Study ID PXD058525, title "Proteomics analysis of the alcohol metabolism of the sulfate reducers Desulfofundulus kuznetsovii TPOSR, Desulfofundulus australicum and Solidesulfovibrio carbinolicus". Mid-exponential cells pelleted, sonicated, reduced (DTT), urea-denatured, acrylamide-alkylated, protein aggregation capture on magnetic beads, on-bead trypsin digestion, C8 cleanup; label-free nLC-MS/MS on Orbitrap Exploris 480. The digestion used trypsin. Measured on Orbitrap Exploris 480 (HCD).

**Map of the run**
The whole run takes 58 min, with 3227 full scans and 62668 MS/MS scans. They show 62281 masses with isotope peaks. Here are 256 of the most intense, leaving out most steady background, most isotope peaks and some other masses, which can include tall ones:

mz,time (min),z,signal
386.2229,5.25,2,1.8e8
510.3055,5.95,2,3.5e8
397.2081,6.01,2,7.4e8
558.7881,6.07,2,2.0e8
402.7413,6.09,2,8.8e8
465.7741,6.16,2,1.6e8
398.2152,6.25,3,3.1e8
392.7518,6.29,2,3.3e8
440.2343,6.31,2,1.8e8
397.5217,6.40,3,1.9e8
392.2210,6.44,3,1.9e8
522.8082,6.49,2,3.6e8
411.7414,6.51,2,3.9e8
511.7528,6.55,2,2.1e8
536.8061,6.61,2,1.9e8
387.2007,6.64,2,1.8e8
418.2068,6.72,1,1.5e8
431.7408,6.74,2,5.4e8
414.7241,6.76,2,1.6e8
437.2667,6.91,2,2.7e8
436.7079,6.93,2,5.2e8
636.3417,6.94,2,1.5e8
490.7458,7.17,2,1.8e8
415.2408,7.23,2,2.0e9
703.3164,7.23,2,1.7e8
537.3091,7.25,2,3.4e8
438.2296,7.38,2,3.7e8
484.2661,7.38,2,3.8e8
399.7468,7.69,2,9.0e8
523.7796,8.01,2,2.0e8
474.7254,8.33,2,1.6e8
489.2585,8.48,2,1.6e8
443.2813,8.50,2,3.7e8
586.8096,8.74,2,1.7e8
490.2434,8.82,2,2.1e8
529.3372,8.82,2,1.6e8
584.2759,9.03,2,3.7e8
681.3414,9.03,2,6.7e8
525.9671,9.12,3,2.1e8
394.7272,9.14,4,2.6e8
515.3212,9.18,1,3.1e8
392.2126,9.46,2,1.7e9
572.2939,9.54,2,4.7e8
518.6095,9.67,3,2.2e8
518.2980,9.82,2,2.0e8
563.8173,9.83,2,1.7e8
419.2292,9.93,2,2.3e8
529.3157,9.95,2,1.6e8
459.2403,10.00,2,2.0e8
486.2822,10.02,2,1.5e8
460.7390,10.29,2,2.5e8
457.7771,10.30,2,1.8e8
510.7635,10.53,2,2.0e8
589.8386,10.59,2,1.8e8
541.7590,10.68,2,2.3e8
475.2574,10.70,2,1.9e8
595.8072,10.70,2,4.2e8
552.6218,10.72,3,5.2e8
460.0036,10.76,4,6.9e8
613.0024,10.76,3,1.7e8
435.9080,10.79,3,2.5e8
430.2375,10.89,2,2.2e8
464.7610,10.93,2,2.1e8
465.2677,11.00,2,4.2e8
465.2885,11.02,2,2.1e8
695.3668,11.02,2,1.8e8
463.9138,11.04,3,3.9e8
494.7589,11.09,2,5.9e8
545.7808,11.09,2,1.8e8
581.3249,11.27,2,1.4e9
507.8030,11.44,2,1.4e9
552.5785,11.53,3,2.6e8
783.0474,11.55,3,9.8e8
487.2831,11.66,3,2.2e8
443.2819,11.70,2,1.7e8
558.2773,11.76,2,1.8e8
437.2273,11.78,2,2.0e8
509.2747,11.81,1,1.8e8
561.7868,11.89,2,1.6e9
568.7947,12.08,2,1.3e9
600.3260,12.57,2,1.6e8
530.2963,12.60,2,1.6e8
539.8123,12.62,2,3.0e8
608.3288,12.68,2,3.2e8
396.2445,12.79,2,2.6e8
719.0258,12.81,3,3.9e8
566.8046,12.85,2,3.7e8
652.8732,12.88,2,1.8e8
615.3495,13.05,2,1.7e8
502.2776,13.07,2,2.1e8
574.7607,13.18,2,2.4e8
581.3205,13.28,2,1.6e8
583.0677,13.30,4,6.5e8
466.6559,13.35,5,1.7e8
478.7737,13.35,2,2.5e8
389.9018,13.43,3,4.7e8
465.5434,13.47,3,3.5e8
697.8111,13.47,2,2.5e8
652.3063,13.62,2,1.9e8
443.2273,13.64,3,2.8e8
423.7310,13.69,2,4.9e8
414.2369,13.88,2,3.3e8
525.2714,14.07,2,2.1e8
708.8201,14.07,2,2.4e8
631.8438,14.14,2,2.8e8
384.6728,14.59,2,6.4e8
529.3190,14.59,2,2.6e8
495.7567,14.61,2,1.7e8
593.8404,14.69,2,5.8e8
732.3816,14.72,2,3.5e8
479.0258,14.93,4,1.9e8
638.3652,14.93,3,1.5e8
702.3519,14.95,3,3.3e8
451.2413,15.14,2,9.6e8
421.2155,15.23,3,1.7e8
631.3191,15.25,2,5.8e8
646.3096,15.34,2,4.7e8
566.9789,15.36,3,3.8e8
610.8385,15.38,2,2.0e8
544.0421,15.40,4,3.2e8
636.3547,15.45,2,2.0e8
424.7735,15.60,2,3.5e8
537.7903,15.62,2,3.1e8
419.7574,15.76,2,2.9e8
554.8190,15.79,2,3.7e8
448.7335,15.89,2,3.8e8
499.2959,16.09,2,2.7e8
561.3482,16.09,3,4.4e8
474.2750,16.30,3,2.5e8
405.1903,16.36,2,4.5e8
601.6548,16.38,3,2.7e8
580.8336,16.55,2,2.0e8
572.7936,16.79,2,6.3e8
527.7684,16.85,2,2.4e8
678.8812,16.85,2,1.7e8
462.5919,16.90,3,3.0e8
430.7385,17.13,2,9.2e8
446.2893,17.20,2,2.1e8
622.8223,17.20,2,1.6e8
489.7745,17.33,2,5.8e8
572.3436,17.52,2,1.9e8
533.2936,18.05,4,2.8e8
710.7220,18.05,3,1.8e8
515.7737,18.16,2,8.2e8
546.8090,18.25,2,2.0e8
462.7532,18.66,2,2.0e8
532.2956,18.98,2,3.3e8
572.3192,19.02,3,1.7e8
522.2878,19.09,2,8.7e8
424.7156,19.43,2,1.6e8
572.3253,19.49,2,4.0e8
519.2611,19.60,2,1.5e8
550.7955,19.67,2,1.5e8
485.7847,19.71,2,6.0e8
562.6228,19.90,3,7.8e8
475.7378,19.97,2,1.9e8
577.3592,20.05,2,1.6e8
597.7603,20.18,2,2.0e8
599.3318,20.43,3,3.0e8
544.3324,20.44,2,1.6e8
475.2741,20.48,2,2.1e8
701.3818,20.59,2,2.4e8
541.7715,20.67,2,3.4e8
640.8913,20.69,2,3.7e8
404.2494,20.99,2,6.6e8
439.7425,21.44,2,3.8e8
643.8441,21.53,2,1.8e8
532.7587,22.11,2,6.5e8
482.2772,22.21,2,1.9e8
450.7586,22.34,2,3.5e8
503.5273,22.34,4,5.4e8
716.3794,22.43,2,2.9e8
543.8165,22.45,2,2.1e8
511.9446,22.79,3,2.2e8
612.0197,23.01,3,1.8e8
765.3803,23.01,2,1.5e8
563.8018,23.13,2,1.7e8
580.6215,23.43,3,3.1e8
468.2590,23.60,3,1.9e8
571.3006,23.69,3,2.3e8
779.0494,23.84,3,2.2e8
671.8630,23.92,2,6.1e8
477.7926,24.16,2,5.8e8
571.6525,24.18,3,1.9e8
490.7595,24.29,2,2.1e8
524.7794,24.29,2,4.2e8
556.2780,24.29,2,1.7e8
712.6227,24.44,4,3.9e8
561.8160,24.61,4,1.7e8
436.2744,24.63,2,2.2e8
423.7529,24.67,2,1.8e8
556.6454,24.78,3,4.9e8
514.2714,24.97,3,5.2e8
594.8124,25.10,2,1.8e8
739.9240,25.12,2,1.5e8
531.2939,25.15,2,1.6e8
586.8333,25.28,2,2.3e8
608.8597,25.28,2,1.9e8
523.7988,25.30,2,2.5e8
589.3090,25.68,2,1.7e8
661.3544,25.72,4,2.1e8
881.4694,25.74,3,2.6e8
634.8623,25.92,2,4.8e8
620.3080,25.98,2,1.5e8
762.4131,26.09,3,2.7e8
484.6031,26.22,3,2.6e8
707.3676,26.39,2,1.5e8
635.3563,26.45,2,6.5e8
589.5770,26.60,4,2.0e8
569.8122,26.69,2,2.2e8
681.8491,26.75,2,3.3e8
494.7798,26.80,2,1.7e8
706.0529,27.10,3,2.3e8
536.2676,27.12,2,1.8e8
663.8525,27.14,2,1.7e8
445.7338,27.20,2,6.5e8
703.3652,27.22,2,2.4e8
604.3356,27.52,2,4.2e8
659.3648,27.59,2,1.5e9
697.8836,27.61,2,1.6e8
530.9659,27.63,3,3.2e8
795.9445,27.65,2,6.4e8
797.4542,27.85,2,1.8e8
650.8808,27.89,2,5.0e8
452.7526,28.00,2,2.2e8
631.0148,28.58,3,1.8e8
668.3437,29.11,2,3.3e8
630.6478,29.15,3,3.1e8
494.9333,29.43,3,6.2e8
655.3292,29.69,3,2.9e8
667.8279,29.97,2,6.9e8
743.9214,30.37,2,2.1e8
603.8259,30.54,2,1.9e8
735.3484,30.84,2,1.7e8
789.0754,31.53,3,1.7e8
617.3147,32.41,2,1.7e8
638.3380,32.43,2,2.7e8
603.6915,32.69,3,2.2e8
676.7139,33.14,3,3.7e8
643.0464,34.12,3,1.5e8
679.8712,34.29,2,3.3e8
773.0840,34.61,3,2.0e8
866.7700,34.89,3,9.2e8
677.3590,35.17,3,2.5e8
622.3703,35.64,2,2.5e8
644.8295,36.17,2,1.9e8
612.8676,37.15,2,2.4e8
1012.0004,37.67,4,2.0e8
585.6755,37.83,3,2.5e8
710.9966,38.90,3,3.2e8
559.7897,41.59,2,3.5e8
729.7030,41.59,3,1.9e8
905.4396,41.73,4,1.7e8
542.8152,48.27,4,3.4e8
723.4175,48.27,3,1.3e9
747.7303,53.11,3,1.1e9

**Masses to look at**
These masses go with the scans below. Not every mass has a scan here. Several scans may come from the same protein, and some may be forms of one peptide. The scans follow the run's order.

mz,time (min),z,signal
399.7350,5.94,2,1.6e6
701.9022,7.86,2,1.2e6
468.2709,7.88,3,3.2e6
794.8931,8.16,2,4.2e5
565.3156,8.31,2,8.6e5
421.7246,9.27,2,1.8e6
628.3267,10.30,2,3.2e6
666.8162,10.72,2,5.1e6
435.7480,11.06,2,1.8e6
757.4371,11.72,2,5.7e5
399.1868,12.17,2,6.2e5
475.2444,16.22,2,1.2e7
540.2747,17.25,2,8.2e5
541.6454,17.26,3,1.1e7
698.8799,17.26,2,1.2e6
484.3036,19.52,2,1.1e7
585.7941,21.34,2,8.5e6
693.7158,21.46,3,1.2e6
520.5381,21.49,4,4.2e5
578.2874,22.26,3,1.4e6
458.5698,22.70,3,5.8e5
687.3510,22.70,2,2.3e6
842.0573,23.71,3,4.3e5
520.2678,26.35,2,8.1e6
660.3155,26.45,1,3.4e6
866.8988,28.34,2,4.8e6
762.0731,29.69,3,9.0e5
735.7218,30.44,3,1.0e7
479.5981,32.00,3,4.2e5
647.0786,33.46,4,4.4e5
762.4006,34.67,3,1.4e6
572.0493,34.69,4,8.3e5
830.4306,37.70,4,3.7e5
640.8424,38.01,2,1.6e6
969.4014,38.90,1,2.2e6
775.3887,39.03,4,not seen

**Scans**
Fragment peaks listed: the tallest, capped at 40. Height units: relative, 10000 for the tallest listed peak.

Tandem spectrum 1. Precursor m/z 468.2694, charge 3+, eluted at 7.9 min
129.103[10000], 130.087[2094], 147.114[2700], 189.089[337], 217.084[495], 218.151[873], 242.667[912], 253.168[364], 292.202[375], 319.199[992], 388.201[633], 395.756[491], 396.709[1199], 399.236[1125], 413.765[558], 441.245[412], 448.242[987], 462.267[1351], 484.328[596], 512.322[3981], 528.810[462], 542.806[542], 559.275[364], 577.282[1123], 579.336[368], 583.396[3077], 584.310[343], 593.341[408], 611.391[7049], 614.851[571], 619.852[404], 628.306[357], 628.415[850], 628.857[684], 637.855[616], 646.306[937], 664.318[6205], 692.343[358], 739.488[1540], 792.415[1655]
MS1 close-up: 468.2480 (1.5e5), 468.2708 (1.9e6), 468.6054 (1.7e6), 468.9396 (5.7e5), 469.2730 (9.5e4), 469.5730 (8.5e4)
Peptide call: LRELVKSEETAK
How sure: 99%
Other candidates: none close
Fragment matches: 147.114: y1; 218.151: y2; 319.199: y3; 448.242: y4; 577.282: y5; 664.318: y6; 792.415: y7; 396.709: y7++; 399.236: b3; 512.322: b4; 611.391: b5; 739.488: b6; 413.765: b7++; 542.806: b9++; 129.103: y1-H2O; 130.087: y1-NH3; 559.275: y5-H2O; 646.306: y6-H2O; 388.201: y7-NH3++; 253.168: b2-NH3; 484.328: a4; 583.396: a5; 462.267: prec-H2O+++; 189.089: SE-CO internal; 217.084: SE internal

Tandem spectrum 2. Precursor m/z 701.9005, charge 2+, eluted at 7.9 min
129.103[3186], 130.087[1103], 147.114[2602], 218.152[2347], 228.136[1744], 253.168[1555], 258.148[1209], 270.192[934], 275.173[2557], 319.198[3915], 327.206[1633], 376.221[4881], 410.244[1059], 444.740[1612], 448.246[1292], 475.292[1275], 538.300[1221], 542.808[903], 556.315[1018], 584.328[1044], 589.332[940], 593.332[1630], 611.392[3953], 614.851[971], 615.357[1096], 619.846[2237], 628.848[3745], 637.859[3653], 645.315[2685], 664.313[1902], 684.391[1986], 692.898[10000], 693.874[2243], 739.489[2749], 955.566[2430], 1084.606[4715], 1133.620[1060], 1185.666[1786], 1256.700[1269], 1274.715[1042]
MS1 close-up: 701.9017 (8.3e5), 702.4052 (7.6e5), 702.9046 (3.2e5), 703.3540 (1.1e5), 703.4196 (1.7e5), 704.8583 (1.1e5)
Same neutral mass as scan 1, at another charge and at about the same time. Recurring here: that scan's b5, b6, b9++, y1, y2, y3, y4 and y6.
Peptide call: LRELVKSEETAK
How sure: 99%
Other candidates: none close
Fragment matches: 147.114: y1; 218.152: y2; 319.198: y3; 448.246: y4; 664.313: y6; 1133.620: y10; 270.192: b2; 611.392: b5; 739.489: b6; 955.566: b8; 1084.606: b9; 542.808: b9++; 1185.666: b10; 593.332: b10++; 1256.700: b11; 628.848: b11++; 129.103: y1-H2O; 130.087: y1-NH3; 253.168: b2-NH3; 584.328: b10-H2O++; 619.846: b11-H2O++; 692.898: prec-H2O++

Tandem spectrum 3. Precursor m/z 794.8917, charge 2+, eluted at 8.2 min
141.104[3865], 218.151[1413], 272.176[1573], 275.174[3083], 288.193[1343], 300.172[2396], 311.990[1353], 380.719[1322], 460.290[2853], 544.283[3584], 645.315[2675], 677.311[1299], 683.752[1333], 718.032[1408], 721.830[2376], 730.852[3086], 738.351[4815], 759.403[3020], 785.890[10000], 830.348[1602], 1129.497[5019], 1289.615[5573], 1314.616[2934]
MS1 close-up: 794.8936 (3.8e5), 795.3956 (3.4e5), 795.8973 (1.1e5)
Peptide call: IWSDDGRPSDGKGAK
How sure: 99%
Other candidates: none close
Fragment matches: 218.151: y2; 275.174: y3; 460.290: y5; 759.403: y8; 544.283: y11++; 1289.615: y13; 645.315: y13++; 738.351: y14++; 300.172: b2; 1129.497: b10; 1314.616: b12; 677.311: b13-H2O++; 272.176: a2; 785.890: prec-H2O++

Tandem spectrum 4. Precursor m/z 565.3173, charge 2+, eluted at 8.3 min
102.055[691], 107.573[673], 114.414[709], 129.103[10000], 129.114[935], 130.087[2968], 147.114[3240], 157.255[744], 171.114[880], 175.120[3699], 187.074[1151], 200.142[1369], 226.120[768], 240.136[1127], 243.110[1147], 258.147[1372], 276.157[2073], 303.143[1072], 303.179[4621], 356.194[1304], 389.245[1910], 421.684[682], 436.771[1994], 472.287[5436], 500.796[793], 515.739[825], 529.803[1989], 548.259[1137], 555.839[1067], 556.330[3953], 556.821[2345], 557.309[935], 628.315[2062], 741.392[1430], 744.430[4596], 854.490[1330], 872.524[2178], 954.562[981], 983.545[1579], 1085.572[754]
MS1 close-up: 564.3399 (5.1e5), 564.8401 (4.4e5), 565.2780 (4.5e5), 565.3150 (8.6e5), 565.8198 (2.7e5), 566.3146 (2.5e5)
Peptide call: ADAKNQILEK
How sure: 99%
Other candidates: none close
Fragment matches: 147.114: y1; 276.157: y2; 389.245: y3; 744.430: y6; 872.524: y7; 436.771: y7++; 472.287: y8++; 529.803: y9++; 187.074: b2; 628.315: b6; 741.392: b7; 854.490: b8; 129.103: y1-H2O; 130.087: y1-NH3; 258.147: y2-H2O; 200.142: AK internal; 243.110: NQ internal; 356.194: NQI internal; 102.055: imm. E

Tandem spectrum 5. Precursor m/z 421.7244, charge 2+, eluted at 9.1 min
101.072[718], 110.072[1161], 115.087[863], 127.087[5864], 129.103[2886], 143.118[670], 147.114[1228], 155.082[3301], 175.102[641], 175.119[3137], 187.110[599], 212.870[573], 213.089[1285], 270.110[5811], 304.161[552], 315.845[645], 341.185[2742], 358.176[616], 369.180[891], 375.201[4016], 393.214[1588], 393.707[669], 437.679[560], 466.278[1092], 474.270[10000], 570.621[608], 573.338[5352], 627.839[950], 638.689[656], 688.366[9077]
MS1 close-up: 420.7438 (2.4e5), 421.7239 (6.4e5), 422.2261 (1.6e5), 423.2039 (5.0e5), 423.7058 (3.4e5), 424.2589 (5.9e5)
Peptide call: GPDVVAER
How sure: 99%
Other candidates: none close
Fragment matches: 175.119: y1; 304.161: y2; 375.201: y3; 474.270: y4; 573.338: y5; 688.366: y6; 393.214: y7++; 155.082: b2; 270.110: b3; 369.180: b4; 358.176: y3-NH3; 127.087: a2; 341.185: a4; 213.089: PD internal

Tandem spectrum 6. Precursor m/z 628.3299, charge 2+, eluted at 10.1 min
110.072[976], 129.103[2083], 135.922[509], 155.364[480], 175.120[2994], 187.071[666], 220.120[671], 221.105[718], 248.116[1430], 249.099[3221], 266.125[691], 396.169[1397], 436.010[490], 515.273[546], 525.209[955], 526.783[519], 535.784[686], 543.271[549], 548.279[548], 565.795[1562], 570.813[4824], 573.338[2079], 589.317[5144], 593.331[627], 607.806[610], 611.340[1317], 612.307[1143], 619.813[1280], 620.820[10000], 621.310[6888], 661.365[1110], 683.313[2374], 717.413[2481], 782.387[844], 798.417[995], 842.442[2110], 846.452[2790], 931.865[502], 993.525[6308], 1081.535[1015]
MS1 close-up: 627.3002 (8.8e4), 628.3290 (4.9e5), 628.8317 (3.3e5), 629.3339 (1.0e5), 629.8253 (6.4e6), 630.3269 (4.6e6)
Against scan 5, the neutral mass is about 413.21 Da heavier. The peaks in common include scan 5's y1 and y5. Moved by the same mass: scan 5's b3 to 683.313 (b7 here), b4 to 782.387 (b8 here).
Peptide call: DAARGPDVVAER
How sure: 99%
Other candidates: none close
Fragment matches: 175.120: y1; 573.338: y5; 842.442: y8; 570.813: y11++; 187.071: b2; 683.313: b7; 782.387: b8; 1081.535: b11; 526.783: y10-NH3++; 619.813: prec-NH3++

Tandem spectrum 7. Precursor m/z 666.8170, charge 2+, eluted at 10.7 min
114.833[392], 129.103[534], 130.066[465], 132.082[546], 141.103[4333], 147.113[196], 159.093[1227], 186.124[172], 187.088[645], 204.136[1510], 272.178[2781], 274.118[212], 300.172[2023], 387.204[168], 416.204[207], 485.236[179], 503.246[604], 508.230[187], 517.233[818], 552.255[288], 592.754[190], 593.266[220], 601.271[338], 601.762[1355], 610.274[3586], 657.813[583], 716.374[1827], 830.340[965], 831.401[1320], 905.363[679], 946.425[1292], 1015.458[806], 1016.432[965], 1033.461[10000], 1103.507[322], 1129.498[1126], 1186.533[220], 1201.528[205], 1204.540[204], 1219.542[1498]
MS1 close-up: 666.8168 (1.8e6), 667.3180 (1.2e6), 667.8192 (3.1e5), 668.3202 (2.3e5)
Compared with scan 3, this peptide measures about 256.15 Da lighter. The peaks in common include scan 3's b2 and b10. Shifted by that mass, divided by the ion's charge: that scan's y5 to 204.136 (y2 here), y8 to 503.246 (y5 here), y11++ to 416.204 (y8++ here), y13 to 1033.461 (y10 here), y13++ to 517.233 (y10++ here).
Peptide call: IWSDDGRPSDGK
How sure: 99%
Other candidates: none close
Fragment matches: 147.113: y1; 204.136: y2; 503.246: y5; 716.374: y7; 831.401: y8; 416.204: y8++; 946.425: y9; 1033.461: y10; 517.233: y10++; 1219.542: y11; 610.274: y11++; 300.172: b2; 387.204: b3; 1129.498: b10; 129.103: y1-H2O; 186.124: y2-H2O; 485.236: y5-H2O; 1015.458: y10-H2O; 1016.432: y10-NH3; 508.230: y10-H2O++; 1201.528: y11-H2O; 601.271: y11-H2O++; 601.762: y11-NH3++; 272.178: a2; 657.813: prec-H2O++; 274.118: WS internal; 159.093: imm. W

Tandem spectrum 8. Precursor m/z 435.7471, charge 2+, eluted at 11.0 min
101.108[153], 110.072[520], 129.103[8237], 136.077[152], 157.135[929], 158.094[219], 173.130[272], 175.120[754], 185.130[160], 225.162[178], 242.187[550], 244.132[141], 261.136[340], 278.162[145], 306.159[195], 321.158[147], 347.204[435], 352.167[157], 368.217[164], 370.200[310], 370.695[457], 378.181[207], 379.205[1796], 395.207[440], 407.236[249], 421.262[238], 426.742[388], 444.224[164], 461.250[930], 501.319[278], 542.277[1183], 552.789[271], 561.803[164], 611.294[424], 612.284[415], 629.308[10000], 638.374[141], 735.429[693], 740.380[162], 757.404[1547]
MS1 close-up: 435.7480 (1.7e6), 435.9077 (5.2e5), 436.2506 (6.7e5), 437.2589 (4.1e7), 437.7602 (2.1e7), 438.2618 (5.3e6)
Peptide call: IKSFGYR
How sure: 99%
Other candidates: none close
Fragment matches: 175.120: y1; 395.207: y3; 542.277: y4; 629.308: y5; 757.404: y6; 379.205: y6++; 242.187: b2; 158.094: y1-NH3; 321.158: y2-NH3; 378.181: y3-NH3; 611.294: y5-H2O; 612.284: y5-NH3; 740.380: y6-NH3; 370.200: y6-H2O++; 370.695: y6-NH3++; 225.162: b2-NH3; 426.742: prec-H2O++; 101.108: imm. K; 136.077: imm. Y

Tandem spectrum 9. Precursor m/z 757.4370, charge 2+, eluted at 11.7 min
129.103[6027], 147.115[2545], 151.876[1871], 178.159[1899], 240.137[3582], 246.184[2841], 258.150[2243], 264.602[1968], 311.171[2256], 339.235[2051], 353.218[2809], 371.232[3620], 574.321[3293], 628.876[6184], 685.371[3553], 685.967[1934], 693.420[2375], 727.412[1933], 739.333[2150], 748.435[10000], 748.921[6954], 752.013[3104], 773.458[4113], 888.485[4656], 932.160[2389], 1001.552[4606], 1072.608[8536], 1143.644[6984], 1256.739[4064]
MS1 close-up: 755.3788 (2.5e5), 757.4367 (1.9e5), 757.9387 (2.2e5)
Peptide call: EKLAALDAKEQAVK
How sure: 99%
Other candidates: none close
Fragment matches: 147.115: y1; 246.184: y2; 574.321: y5; 773.458: y7; 888.485: y8; 1072.608: y10; 1143.644: y11; 1256.739: y12; 628.876: y12++; 258.150: b2; 371.232: b3; 129.103: y1-H2O; 240.137: b2-H2O; 353.218: b3-H2O; 748.435: prec-H2O++; 748.921: prec-NH3++

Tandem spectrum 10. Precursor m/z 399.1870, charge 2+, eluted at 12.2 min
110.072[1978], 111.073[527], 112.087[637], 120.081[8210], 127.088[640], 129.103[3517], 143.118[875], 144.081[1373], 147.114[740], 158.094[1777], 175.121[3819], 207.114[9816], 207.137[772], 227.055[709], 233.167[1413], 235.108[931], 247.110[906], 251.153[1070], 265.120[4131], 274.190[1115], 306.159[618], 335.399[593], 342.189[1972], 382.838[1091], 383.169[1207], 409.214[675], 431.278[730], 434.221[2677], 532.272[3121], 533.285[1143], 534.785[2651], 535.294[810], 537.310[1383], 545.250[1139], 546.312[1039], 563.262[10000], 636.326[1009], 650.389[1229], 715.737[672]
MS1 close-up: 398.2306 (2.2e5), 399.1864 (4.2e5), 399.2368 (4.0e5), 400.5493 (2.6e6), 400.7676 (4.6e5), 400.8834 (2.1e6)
Peptide call: unidentified

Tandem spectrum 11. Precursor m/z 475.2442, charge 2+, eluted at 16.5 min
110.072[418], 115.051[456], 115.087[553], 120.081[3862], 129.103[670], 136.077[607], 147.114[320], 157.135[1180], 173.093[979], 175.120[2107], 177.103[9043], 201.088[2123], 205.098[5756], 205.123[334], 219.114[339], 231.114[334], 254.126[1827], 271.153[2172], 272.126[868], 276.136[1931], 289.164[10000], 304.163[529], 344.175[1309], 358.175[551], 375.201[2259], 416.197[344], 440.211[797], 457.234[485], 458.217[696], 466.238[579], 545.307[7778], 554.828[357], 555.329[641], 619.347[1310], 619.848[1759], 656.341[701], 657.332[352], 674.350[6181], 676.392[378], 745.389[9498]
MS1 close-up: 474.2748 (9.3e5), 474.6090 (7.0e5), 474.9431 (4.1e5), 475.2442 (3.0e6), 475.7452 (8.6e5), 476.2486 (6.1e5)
Peptide call: GFAEAVAER
How sure: 99%
Other candidates: none close
Fragment matches: 175.120: y1; 304.163: y2; 375.201: y3; 545.307: y5; 674.350: y6; 745.389: y7; 205.098: b2; 276.136: b3; 358.175: y3-NH3; 656.341: y6-H2O; 177.103: a2; 466.238: prec-H2O++; 173.093: AE-CO internal; 201.088: AE internal; 219.114: FA internal; 272.126: AEA internal; 120.081: imm. F

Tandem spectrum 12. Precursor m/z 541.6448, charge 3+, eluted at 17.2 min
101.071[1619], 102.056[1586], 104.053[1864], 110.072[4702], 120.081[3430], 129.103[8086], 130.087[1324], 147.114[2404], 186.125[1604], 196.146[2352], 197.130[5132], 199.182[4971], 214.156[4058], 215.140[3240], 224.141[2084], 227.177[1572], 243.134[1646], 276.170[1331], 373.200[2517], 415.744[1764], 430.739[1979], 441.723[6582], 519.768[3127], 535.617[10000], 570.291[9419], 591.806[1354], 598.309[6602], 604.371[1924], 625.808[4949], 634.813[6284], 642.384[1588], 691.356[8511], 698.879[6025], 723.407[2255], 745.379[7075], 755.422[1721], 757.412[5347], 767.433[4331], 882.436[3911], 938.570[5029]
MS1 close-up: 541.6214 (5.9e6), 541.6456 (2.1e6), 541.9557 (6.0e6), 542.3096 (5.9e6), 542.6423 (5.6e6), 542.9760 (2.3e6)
Peptide call: ILSGDQAPAKPLDAVK
How sure: 90%
Other candidates: none close
Fragment matches: 147.114: y1; 642.384: y6; 938.570: y9; 698.879: y14++; 755.422: y15++; 227.177: b2; 129.103: y1-H2O; 130.087: y1-NH3; 199.182: a2; 101.071: imm. Q

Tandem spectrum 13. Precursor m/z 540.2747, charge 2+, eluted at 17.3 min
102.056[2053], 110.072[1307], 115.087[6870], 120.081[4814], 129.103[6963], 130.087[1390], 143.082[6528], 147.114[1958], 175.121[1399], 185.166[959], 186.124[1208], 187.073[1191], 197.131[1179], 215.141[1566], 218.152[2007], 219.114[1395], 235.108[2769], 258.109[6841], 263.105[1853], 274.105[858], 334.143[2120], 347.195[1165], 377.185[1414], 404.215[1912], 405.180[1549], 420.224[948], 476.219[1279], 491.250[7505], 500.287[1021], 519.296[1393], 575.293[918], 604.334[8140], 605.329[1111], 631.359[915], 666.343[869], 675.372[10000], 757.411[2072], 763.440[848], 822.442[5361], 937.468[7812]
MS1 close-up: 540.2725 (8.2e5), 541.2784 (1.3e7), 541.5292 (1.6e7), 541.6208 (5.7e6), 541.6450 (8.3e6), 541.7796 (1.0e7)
Peptide call: AADFAISGEAK
How sure: 99%
Other candidates: none close
Fragment matches: 147.114: y1; 218.152: y2; 347.195: y3; 404.215: y4; 491.250: y5; 604.334: y6; 675.372: y7; 822.442: y8; 937.468: y9; 143.082: b2; 258.109: b3; 405.180: b4; 476.219: b5; 129.103: y1-H2O; 130.087: y1-NH3; 115.087: a2; 377.185: a4; 187.073: AD internal; 219.114: FA internal; 235.108: DF-CO internal; 263.105: DF internal; 274.105: SGE internal; 334.143: ADF internal; 102.056: imm. E; 120.081: imm. F

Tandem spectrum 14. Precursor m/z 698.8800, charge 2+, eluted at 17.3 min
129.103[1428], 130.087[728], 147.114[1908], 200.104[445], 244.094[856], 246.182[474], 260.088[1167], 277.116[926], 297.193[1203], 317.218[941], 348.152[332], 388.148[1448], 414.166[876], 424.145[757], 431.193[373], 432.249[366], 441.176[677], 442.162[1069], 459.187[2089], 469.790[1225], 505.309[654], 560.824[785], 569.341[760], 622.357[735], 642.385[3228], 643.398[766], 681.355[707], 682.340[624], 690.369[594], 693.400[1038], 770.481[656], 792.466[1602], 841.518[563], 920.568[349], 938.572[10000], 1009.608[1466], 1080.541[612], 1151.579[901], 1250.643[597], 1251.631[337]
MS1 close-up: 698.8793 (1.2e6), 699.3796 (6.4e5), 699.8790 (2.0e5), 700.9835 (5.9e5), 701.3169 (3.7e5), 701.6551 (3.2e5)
Against scan 12, the neutral mass is about 226.17 Da lighter. The two peak together, so the shorter may have broken off the longer in the ion source. Recurring here: that scan's y1, y6 and y9.
Peptide call: SGDQAPAKPLDAVK
How sure: 99%
Other candidates: none close
Fragment matches: 147.114: y1; 246.182: y2; 317.218: y3; 432.249: y4; 642.385: y6; 770.481: y7; 841.518: y8; 938.572: y9; 469.790: y9++; 1009.608: y10; 505.309: y10++; 569.341: y11++; 260.088: b3; 388.148: b4; 459.187: b5; 1080.541: b11; 1151.579: b12; 1250.643: b13; 129.103: y1-H2O; 130.087: y1-NH3; 920.568: y9-H2O; 560.824: y11-NH3++; 441.176: b5-H2O; 442.162: b5-NH3; 431.193: a5; 690.369: prec-NH3++; 200.104: QA internal; 244.094: DQ internal; 297.193: PAK internal; 622.357: PAKPLD internal

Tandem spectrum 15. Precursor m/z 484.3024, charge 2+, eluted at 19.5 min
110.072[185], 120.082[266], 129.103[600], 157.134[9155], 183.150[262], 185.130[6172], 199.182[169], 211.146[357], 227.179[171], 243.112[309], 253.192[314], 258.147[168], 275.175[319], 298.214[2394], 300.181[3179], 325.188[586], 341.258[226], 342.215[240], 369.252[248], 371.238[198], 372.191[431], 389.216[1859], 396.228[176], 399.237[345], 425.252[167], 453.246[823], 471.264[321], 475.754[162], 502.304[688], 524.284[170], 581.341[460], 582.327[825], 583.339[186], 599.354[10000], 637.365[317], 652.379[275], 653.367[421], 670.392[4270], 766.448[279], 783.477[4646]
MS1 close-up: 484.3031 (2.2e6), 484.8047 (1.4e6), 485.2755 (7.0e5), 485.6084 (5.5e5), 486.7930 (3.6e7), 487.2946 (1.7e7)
Peptide call: AILAPLNQK
How sure: 99%
Other candidates: none close
Fragment matches: 275.175: y2; 389.216: y3; 502.304: y4; 599.354: y5; 300.181: y5++; 670.392: y6; 783.477: y7; 185.130: b2; 298.214: b3; 369.252: b4; 129.103: y1-H2O; 258.147: y2-NH3; 372.191: y3-NH3; 582.327: y5-NH3; 653.367: y6-NH3; 766.448: y7-NH3; 157.134: a2; 341.258: a4; 183.150: PL-CO internal; 211.146: PL internal; 243.112: NQ internal; 325.188: PLN internal; 396.228: APLN internal; 453.246: PLNQ internal

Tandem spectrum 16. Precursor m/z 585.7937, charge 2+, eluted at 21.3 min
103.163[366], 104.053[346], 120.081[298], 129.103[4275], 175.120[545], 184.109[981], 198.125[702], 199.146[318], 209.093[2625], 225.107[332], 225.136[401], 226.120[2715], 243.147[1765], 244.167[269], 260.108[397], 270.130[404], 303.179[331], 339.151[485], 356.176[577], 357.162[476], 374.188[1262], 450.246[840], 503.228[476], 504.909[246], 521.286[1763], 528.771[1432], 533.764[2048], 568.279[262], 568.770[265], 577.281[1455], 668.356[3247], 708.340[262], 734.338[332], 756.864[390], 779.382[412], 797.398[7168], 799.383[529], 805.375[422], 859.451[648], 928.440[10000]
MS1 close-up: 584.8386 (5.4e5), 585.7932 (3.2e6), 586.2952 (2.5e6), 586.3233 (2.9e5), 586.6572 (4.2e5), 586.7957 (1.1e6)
Peptide call: NKMEFAFAGR
How sure: 99%
Other candidates: none close
Fragment matches: 175.120: y1; 303.179: y3; 450.246: y4; 521.286: y5; 668.356: y6; 797.398: y7; 928.440: y8; 528.771: y9++; 243.147: b2; 374.188: b3; 503.228: b4; 779.382: y7-H2O; 225.136: b2-H2O; 226.120: b2-NH3; 356.176: b3-H2O; 357.162: b3-NH3; 577.281: prec-NH3++; 104.053: imm. M; 120.081: imm. F

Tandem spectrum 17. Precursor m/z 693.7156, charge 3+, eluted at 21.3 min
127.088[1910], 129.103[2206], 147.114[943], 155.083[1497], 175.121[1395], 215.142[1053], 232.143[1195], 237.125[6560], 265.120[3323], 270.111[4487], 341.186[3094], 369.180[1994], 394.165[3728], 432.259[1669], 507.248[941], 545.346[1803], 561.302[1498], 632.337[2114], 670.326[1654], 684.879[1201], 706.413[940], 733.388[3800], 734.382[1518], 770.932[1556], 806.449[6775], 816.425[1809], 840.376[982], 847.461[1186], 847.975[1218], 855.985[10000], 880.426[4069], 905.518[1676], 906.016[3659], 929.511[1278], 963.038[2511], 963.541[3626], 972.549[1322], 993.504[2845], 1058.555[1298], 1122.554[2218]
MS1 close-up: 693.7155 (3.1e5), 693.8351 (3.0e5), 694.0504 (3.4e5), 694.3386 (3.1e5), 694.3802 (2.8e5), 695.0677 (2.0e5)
Against scan 5, this peptide measures about 1236.69 Da heavier. Recurring here: scan 5's b2, b3, b4 and y1.
Peptide call: GPDVVAERSPVAENIIKER
How sure: 99%
Other candidates: none close
Fragment matches: 175.121: y1; 432.259: y3; 545.346: y4; 972.549: y8; 706.413: y12++; 770.932: y13++; 806.449: y14++; 855.985: y15++; 905.518: y16++; 963.038: y17++; 155.083: b2; 270.111: b3; 369.180: b4; 847.461: y15-NH3++; 127.088: a2; 341.186: a4; 963.541: y17++ isotope
Probable second peptide in the scan: TYEIM[+15.9949]TAESIGR/2 at m/z 693.84, with 232.143: y2; 265.120: b2; 394.165: b3; 507.248: b4; 561.302: y5; 632.337: y6; 733.388: y7; 880.426: y8; 1122.554: y10

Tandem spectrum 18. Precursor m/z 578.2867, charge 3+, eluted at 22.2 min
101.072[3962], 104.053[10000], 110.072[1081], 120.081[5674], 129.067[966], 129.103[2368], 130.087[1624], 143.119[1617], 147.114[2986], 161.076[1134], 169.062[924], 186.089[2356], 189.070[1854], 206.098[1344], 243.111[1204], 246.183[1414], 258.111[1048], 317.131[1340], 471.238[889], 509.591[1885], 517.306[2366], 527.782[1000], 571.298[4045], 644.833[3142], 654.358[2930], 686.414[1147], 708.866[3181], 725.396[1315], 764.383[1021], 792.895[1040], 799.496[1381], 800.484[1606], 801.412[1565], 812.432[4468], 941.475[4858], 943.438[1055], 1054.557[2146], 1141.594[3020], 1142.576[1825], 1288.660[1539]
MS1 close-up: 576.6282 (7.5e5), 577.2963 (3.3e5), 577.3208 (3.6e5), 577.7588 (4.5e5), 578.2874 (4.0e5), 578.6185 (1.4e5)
Peptide call: MGQGAFSLESAHGDVVK
How sure: 99%
Other candidates: none close
Fragment matches: 147.114: y1; 246.183: y2; 517.306: y5; 654.358: y6; 725.396: y7; 812.432: y8; 941.475: y9; 471.238: y9++; 1054.557: y10; 527.782: y10++; 1141.594: y11; 571.298: y11++; 1288.660: y12; 644.833: y12++; 708.866: y14++; 801.412: y16++; 189.070: b2; 317.131: b3; 129.103: y1-H2O; 130.087: y1-NH3; 764.383: y15-NH3++; 792.895: y16-NH3++; 161.076: a2; 129.067: GA internal; 186.089: GQ internal; 243.111: GQG internal; 101.072: imm. Q; 104.053: imm. M; 110.072: imm. H; 120.081: imm. F

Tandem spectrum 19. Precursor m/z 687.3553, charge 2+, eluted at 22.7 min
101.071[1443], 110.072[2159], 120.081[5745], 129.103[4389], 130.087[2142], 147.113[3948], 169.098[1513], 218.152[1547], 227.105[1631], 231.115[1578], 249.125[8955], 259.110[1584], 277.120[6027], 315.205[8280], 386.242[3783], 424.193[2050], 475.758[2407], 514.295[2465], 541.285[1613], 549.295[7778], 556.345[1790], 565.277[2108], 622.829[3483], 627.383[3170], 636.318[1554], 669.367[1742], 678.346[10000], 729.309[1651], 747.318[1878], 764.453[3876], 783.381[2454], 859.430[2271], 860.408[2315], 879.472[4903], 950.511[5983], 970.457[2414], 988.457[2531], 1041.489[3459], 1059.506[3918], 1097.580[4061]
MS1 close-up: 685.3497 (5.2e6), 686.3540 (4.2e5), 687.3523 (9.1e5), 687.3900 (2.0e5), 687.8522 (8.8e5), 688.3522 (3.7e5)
Peptide call: EFFADHLQAPAK
How sure: 90%
Other candidates: none close
Fragment matches: 147.113: y1; 218.152: y2; 315.205: y3; 386.242: y4; 514.295: y5; 627.383: y6; 764.453: y7; 879.472: y8; 950.511: y9; 475.758: y9++; 1097.580: y10; 549.295: y10++; 622.829: y11++; 277.120: b2; 424.193: b3; 747.318: b6; 860.408: b7; 988.457: b8; 1059.506: b9; 129.103: y1-H2O; 130.087: y1-NH3; 259.110: b2-H2O; 729.309: b6-H2O; 970.457: b8-H2O; 1041.489: b9-H2O; 249.125: a2; 678.346: prec-H2O++; 169.098: AP internal; 101.071: imm. Q; 110.072: imm. H; 120.081: imm. F

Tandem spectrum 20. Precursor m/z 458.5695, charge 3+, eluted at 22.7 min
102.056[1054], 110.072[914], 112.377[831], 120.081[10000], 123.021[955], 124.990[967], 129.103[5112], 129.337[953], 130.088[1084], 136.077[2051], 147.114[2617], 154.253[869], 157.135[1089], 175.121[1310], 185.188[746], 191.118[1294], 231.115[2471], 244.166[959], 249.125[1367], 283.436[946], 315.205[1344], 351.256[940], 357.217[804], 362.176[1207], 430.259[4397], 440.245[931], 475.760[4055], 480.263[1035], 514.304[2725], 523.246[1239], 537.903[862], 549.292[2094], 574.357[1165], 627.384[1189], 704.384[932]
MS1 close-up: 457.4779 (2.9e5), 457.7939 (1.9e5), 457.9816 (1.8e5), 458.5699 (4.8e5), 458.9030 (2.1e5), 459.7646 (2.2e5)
The same neutral mass as scan 19, at another charge and at about the same time. Recurring here: that scan's y1, y3, y5, y6, y9++ and y10++.
Peptide call: EFFADHLQAPAK
How sure: 99%
Other candidates: none close
Fragment matches: 147.114: y1; 315.205: y3; 514.304: y5; 627.384: y6; 440.245: y8++; 475.760: y9++; 549.292: y10++; 129.103: y1-H2O; 130.088: y1-NH3; 102.056: a1; 249.125: a2; 110.072: imm. H; 120.081: imm. F

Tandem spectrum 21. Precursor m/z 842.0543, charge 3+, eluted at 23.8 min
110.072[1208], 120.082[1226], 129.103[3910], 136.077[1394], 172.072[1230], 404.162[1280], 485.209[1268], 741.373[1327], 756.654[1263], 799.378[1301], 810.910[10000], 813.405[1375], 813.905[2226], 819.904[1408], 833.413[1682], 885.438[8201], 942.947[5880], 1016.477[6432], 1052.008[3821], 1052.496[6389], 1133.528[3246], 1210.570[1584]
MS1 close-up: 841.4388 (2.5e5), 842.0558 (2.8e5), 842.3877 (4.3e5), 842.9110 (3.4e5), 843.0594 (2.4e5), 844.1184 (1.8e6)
Peptide call: NGSYAFDGSPRPHGGYWGDGSLAR
How sure: 90%
Other candidates: none close
Fragment matches: 813.405: y15++; 885.438: y17++; 942.947: y18++; 1016.477: y19++; 1052.008: y20++; 1133.528: y21++; 172.072: b2; 404.162: b4-H2O; 110.072: imm. H; 120.082: imm. F; 136.077: imm. Y; 813.905: y15++ isotope

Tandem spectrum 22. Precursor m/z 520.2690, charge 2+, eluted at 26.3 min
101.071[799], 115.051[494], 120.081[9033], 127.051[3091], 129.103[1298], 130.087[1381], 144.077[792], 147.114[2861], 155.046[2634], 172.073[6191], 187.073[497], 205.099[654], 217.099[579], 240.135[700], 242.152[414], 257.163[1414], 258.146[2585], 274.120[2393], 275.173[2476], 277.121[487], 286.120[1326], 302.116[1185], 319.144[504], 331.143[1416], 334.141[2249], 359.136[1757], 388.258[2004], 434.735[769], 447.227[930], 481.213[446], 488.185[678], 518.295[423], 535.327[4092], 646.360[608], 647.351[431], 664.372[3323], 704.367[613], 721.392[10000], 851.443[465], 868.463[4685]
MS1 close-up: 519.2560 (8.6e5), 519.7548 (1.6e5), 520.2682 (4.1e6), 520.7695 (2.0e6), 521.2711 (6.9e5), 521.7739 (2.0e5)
Peptide call: GNFGEFLQK
How sure: 99%
Other candidates: none close
Fragment matches: 147.114: y1; 275.173: y2; 388.258: y3; 535.327: y4; 664.372: y5; 721.392: y6; 868.463: y7; 434.735: y7++; 172.073: b2; 319.144: b3; 129.103: y1-H2O; 130.087: y1-NH3; 257.163: y2-H2O; 258.146: y2-NH3; 518.295: y4-NH3; 646.360: y5-H2O; 704.367: y6-NH3; 851.443: y7-NH3; 155.046: b2-NH3; 302.116: b3-NH3; 359.136: b4-NH3; 488.185: b5-NH3; 144.077: a2; 187.073: GE internal; 205.099: FG internal; 242.152: LQ internal; 277.121: EF internal; 334.141: FGE internal; 447.227: GEFL internal; 481.213: FGEF internal; 101.071: imm. Q; 120.081: imm. F

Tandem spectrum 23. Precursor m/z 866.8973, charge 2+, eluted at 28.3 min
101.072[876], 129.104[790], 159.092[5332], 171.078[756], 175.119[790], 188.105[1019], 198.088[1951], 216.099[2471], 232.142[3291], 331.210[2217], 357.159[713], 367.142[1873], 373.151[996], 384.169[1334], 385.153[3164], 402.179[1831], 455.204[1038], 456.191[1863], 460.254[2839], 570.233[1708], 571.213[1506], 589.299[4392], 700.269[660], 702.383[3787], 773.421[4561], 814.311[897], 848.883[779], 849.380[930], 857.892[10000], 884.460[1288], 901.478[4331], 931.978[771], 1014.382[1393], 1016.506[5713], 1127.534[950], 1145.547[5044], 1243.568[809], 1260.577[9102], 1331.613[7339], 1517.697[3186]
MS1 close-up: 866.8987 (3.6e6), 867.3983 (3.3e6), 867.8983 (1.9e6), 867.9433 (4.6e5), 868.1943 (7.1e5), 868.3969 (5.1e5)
Peptide call: QSWADEDQALEEVGR
How sure: 99%
Other candidates: none close
Fragment matches: 175.119: y1; 232.142: y2; 331.210: y3; 460.254: y4; 589.299: y5; 702.383: y6; 773.421: y7; 901.478: y8; 1016.506: y9; 1145.547: y10; 1260.577: y11; 1331.613: y12; 1517.697: y13; 216.099: b2; 402.179: b3; 884.460: y8-NH3; 1127.534: y10-H2O; 198.088: b2-H2O; 384.169: b3-H2O; 385.153: b3-NH3; 455.204: b4-H2O; 456.191: b4-NH3; 570.233: b5-H2O; 571.213: b5-NH3; 814.311: b7-H2O; 1014.382: b9-NH3; 101.072: a1; 188.105: a2; 857.892: prec-H2O++; 373.151: WAD internal; 159.092: imm. W

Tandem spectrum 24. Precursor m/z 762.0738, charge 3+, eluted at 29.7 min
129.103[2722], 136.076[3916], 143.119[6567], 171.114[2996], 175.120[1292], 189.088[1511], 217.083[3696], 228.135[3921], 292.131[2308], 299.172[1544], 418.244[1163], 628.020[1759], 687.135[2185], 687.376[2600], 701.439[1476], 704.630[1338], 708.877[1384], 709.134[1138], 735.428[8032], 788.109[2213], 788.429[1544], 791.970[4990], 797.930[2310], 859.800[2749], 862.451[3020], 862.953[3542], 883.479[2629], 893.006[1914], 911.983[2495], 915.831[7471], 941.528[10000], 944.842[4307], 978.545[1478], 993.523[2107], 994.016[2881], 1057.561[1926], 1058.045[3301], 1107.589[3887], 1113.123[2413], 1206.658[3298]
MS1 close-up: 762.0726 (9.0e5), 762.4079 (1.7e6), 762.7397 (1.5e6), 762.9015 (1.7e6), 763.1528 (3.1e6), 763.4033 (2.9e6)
Peptide call: AVGAYVESSTLVENYAVIKDR
How sure: 99%
Other candidates: none close
Fragment matches: 175.120: y1; 418.244: y3; 701.439: y6; 978.545: y8; 1107.589: y9; 1206.658: y10; 797.930: y14++; 862.451: y15++; 911.983: y16++; 993.523: y17++; 1057.561: y19++; 171.114: b2; 228.135: b3; 299.172: b4; 143.119: a2; 292.131: GAY internal; 136.076: imm. Y; 862.953: y15++ isotope; 994.016: y17++ isotope

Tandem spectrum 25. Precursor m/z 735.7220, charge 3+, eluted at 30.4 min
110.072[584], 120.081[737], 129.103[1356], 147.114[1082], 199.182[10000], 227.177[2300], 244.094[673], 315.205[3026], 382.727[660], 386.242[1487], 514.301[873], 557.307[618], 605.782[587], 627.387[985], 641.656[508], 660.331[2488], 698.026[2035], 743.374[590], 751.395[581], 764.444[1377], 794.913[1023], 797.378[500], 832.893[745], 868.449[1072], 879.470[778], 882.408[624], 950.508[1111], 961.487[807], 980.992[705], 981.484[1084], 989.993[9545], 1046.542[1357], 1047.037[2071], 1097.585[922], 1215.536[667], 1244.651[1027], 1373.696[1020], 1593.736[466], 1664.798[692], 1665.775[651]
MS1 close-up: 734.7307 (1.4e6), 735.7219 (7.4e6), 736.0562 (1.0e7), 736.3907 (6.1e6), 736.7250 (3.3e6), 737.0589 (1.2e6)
Against scan 19, this peptide measures about 831.45 Da heavier. The peaks in common include scan 19's y3, y4, y5, y6, y7, y8, y9 and y10.
Peptide call: IIGGEFSKEFFADHLQAPAK
How sure: 99%
Other candidates: none close
Fragment matches: 147.114: y1; 315.205: y3; 386.242: y4; 514.301: y5; 627.387: y6; 764.444: y7; 382.727: y7++; 879.470: y8; 950.508: y9; 1097.585: y10; 1244.651: y11; 1373.696: y12; 751.395: y13++; 794.913: y14++; 868.449: y15++; 989.993: y18++; 660.331: y18+++; 1046.542: y19++; 698.026: y19+++; 227.177: b2; 129.103: y1-H2O; 980.992: y18-H2O++; 981.484: y18-NH3++; 199.182: a2; 244.094: GGE internal; 110.072: imm. H; 120.081: imm. F; 1047.037: y19++ isotope

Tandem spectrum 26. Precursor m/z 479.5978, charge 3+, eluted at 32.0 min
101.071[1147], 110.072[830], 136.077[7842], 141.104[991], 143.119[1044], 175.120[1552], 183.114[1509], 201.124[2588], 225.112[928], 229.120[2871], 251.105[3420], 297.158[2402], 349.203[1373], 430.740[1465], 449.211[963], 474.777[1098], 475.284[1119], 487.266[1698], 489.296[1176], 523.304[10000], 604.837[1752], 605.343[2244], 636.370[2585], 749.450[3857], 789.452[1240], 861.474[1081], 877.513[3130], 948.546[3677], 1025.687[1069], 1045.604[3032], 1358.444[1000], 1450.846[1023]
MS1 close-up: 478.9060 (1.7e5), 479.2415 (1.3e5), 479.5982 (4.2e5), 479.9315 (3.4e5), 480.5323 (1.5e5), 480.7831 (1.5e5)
Peptide call: LDYPAQLFWKR
How sure: 99%
Other candidates: none close
Fragment matches: 175.120: y1; 489.296: y3; 636.370: y4; 749.450: y5; 877.513: y6; 948.546: y7; 474.777: y7++; 1045.604: y8; 523.304: y8++; 349.203: y8+++; 604.837: y9++; 229.120: b2; 201.124: a2; 297.158: PAQ internal; 101.071: imm. Q; 136.077: imm. Y; 605.343: y9++ isotope

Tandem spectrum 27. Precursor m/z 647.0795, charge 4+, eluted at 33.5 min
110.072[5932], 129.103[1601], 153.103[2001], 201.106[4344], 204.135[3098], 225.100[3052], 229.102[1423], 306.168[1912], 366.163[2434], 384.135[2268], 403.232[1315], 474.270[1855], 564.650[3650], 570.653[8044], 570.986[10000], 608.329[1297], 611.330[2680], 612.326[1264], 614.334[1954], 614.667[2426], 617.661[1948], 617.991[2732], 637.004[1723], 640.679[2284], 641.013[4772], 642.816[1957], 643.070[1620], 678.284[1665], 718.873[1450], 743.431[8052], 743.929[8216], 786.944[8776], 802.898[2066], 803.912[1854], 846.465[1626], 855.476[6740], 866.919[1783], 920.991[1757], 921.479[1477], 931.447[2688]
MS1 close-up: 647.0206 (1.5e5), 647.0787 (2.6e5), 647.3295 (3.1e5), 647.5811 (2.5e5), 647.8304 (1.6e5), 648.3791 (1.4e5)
Peptide call: GRDYADVTARIEAGEQELHDLAR
How sure: 90%
Other candidates: none close
Fragment matches: 474.270: y4; 611.330: y5; 306.168: y5++; 678.284: b6; 802.898: b15++; 866.919: b16++; 931.447: b17++; 642.816: prec-NH3++++; 110.072: imm. H; 643.070: prec-NH3++++ isotope

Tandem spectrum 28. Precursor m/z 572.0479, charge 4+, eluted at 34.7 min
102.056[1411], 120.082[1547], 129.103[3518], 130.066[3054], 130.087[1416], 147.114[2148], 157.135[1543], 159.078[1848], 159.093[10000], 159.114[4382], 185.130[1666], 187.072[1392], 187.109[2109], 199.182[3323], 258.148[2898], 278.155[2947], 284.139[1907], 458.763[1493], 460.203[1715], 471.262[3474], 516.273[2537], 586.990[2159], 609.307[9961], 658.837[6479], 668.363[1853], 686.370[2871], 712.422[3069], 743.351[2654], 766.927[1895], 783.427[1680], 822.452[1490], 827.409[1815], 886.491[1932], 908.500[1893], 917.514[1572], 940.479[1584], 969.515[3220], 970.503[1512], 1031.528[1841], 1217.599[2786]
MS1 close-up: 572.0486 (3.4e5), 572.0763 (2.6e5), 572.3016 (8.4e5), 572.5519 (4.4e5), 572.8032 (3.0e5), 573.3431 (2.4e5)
Peptide call: IIKESDPWVGEDGFAHLLMK
How sure: 90%
Other candidates: none close
Fragment matches: 147.114: y1; 278.155: y2; 712.422: y6; 458.763: y8++; 1031.528: y9; 516.273: y9++; 1217.599: y11; 609.307: y11++; 658.837: y12++; 686.370: b6; 783.427: b7; 969.515: b8; 129.103: y1-H2O; 130.087: y1-NH3; 743.351: y13-NH3++; 668.363: b6-H2O; 199.182: a2; 159.078: GE-CO internal; 187.072: GE internal; 258.148: KE internal; 284.139: PW internal; 460.203: KESD internal; 102.056: imm. E; 120.082: imm. F; 159.093: imm. W

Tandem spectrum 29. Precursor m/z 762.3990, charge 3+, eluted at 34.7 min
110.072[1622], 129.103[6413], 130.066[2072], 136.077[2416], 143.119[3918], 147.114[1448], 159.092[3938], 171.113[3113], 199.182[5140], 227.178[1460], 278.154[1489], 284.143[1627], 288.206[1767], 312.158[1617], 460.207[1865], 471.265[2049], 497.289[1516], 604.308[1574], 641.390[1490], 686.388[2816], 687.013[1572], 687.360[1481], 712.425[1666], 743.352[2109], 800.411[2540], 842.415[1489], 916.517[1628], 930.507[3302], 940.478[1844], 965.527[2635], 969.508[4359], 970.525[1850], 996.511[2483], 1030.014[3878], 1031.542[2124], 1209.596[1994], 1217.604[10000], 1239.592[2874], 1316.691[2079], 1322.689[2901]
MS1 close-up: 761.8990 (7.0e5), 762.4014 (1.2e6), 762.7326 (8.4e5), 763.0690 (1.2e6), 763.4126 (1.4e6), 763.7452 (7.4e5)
Same neutral mass as scan 28, in a different charge state and at about the same time. Shared peaks include that scan's b8, y1, y2, y6, y9 and y11.
Peptide call: IIKESDPWVGEDGFAHLLMK
How sure: 99%
Other candidates: none close
Fragment matches: 147.114: y1; 278.154: y2; 641.390: y5; 712.425: y6; 916.517: y8; 1031.542: y9; 1217.604: y11; 1316.691: y12; 800.411: y14++; 1030.014: y18++; 687.013: y18+++; 227.178: b2; 686.388: b6; 969.508: b8; 129.103: y1-H2O; 199.182: a2; 284.143: PW internal; 460.207: KESD internal; 110.072: imm. H; 159.092: imm. W

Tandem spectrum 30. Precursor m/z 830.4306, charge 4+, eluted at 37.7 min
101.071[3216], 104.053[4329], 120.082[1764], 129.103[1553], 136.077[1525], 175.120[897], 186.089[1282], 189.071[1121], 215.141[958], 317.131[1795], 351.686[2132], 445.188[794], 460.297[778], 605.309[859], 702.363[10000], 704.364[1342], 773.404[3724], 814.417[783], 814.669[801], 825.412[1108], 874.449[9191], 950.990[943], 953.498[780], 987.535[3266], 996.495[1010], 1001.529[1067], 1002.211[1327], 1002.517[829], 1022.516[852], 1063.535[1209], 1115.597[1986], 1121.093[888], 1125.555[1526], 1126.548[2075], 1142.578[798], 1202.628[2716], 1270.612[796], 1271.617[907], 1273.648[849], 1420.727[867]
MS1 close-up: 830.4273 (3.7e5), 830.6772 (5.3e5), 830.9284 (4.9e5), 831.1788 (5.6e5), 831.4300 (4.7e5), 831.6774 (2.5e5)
Peptide call: MGQGAFSLESAHGDVVKLAFASQLTAPAVMER
How sure: 90%
Other candidates: none close
Fragment matches: 175.120: y1; 605.309: y5; 702.363: y6; 351.686: y6++; 773.404: y7; 874.449: y8; 987.535: y9; 1115.597: y10; 1202.628: y11; 1273.648: y12; 1420.727: y13; 1001.529: y29+++; 189.071: b2; 317.131: b3; 445.188: b5; 186.089: GQ internal; 215.141: LT internal; 460.297: KLAF internal; 101.071: imm. Q; 104.053: imm. M; 120.082: imm. F

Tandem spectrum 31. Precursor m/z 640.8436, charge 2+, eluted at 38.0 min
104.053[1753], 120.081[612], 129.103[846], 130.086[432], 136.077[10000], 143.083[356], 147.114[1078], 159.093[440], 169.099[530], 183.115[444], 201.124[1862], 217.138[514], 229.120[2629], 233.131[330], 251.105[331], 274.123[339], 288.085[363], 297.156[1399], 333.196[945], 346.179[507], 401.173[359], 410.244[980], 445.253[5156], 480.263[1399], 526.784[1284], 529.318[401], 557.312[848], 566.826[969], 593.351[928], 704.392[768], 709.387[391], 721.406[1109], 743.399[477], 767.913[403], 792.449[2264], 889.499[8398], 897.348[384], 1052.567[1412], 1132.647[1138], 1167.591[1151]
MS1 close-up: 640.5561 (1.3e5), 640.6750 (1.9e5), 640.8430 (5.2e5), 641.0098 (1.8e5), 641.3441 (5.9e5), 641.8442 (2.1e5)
Against scan 26, this peptide measures about 156.10 Da lighter. The peaks in common include that scan's b2. Moved by the same mass: that scan's y3 to 333.196 (y2 here), y4 to 480.263 (y3 here), y5 to 593.351 (y4 here), y6 to 721.406 (y5 here), y7 to 792.449 (y6 here).
Peptide call: LDYPAQLFWK
How sure: 99%
Other candidates: none close
Fragment matches: 147.114: y1; 333.196: y2; 480.263: y3; 593.351: y4; 721.406: y5; 792.449: y6; 889.499: y7; 445.253: y7++; 1052.567: y8; 526.784: y8++; 1167.591: y9; 229.120: b2; 129.103: y1-H2O; 130.086: y1-NH3; 704.392: y5-NH3; 201.124: a2; 169.099: PA internal; 297.156: PAQ internal; 410.244: PAQL internal; 557.312: PAQLF internal; 743.399: PAQLFW internal; 120.081: imm. F; 136.077: imm. Y; 159.093: imm. W

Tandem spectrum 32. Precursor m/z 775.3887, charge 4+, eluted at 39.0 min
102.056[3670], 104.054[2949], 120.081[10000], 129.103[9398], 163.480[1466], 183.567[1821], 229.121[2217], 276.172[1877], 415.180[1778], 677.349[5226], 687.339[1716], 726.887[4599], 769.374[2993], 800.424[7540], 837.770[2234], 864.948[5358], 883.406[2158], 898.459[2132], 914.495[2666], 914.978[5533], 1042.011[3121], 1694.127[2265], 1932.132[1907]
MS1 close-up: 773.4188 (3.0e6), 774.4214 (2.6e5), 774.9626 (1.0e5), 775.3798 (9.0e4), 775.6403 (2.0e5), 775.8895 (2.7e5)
Peptide call: EFDKSSTSLFEVEFVGTRGNFGEFLQK
How sure: 60%
Other candidates: none close
Fragment matches: 677.349: y12++; 726.887: y13++; 800.424: y14++; 864.948: y15++; 687.339: b18+++; 129.103: y1-H2O; 102.056: a1; 229.121: EV internal; 120.081: imm. F

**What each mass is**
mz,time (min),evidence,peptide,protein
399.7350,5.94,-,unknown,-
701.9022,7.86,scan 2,LRELVKSEETAK,Uncharacterized protein (A0A4P6HHE6)
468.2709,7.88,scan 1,LRELVKSEETAK,Uncharacterized protein (A0A4P6HHE6)
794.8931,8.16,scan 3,IWSDDGRPSDGKGAK,Uncharacterized protein (A0A4P6HHE6)
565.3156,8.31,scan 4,ADAKNQILEK,Uncharacterized protein (A0A4P6HHE6)
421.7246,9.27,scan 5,GPDVVAER,Uncharacterized protein (A0A4P6HHE6)
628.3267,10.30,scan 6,DAARGPDVVAER,Uncharacterized protein (A0A4P6HHE6)
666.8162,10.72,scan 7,IWSDDGRPSDGK,Uncharacterized protein (A0A4P6HHE6)
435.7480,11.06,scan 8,IKSFGYR,Uncharacterized protein (A0A4P6HHE6)
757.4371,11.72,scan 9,EKLAALDAKEQAVK,Uncharacterized protein (A0A4P6HM58)
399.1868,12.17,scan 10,unknown,-
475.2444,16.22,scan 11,GFAEAVAER,23S rRNA (Uracil(1939)-C(5))-methyltransferase RlmD (A0A4P6HTI2)
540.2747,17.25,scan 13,AADFAISGEAK,Uncharacterized protein (A0A4P6HHE6)
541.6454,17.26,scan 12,ILSGDQAPAKPLDAVK,Uncharacterized protein (A0A4P6HHE6)
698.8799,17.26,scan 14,SGDQAPAKPLDAVK,Uncharacterized protein (A0A4P6HHE6)
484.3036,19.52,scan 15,AILAPLNQK,Uncharacterized protein (A0A4P6HHE6)
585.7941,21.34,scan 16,NKMEFAFAGR,23S rRNA (Uracil(1939)-C(5))-methyltransferase RlmD (A0A4P6HTI2)
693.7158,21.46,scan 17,GPDVVAERSPVAENIIKER,Uncharacterized protein (A0A4P6HHE6)
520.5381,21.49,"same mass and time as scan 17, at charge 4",GPDVVAERSPVAENIIKER,Uncharacterized protein (A0A4P6HHE6)
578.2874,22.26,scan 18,MGQGAFSLESAHGDVVK,Uncharacterized protein (A0A4P6HHE6)
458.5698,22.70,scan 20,EFFADHLQAPAK,Uncharacterized protein (A0A4P6HHE6)
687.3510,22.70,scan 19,EFFADHLQAPAK,Uncharacterized protein (A0A4P6HHE6)
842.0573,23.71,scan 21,NGSYAFDGSPRPHGGYWGDGSLAR,Uncharacterized protein (A0A4P6HM58)
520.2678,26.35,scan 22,GNFGEFLQK,Uncharacterized protein (A0A4P6HHE6)
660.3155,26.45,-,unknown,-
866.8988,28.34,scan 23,QSWADEDQALEEVGR,Uncharacterized protein (A0A4P6HHE6)
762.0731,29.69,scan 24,AVGAYVESSTLVENYAVIKDR,Uncharacterized protein (A0A4P6HHE6)
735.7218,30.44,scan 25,IIGGEFSKEFFADHLQAPAK,Uncharacterized protein (A0A4P6HHE6)
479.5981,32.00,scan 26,LDYPAQLFWKR,23S rRNA (Uracil(1939)-C(5))-methyltransferase RlmD (A0A4P6HTI2)
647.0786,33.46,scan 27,GRDYADVTARIEAGEQELHDLAR,Uncharacterized protein (A0A4P6HM58)
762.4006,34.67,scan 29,IIKESDPWVGEDGFAHLLMK,Uncharacterized protein (A0A4P6HHE6)
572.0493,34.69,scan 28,IIKESDPWVGEDGFAHLLMK,Uncharacterized protein (A0A4P6HHE6)
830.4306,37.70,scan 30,MGQGAFSLESAHGDVVKLAFASQLTAPAVMER,Uncharacterized protein (A0A4P6HHE6)
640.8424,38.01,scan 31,LDYPAQLFWK,23S rRNA (Uracil(1939)-C(5))-methyltransferase RlmD (A0A4P6HTI2)
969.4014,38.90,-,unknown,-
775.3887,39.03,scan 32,EFDKSSTSLFEVEFVGTRGNFGEFLQK (uncertain),"Uncharacterized protein (A0A4P6HHE6), if the peptide is right"

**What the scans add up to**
- Scans 1, 2, 3, 4, 5, 6, 7, 8, 12, 13, 14, 15, 17, 18, 19, 20, 22, 23, 24, 25, 28, 29 and 30: 20 peptides of Uncharacterized protein (C3Y92_02595, A0A4P6HHE6, Solidesulfovibrio carbinolicus). These scans cover residues 98-128, 140-159, 199-254, 300-334, 387-436, 453-464 and 476-491 of its 493 residues. Scan 32 may belong here too.
- Scans 9, 21 and 27: 3 peptides of Uncharacterized protein (C3Y92_13935, A0A4P6HM58, Solidesulfovibrio carbinolicus). These scans cover residues 48-61, 74-96 and 166-189 of its 210 residues.
- Scans 11, 16, 26 and 31: 4 peptides of 23S rRNA (Uracil(1939)-C(5))-methyltransferase RlmD (C3Y92_16570, A0A4P6HTI2, Solidesulfovibrio carbinolicus). These scans cover residues 52-60, 87-97 and 129-138 of its 450 residues.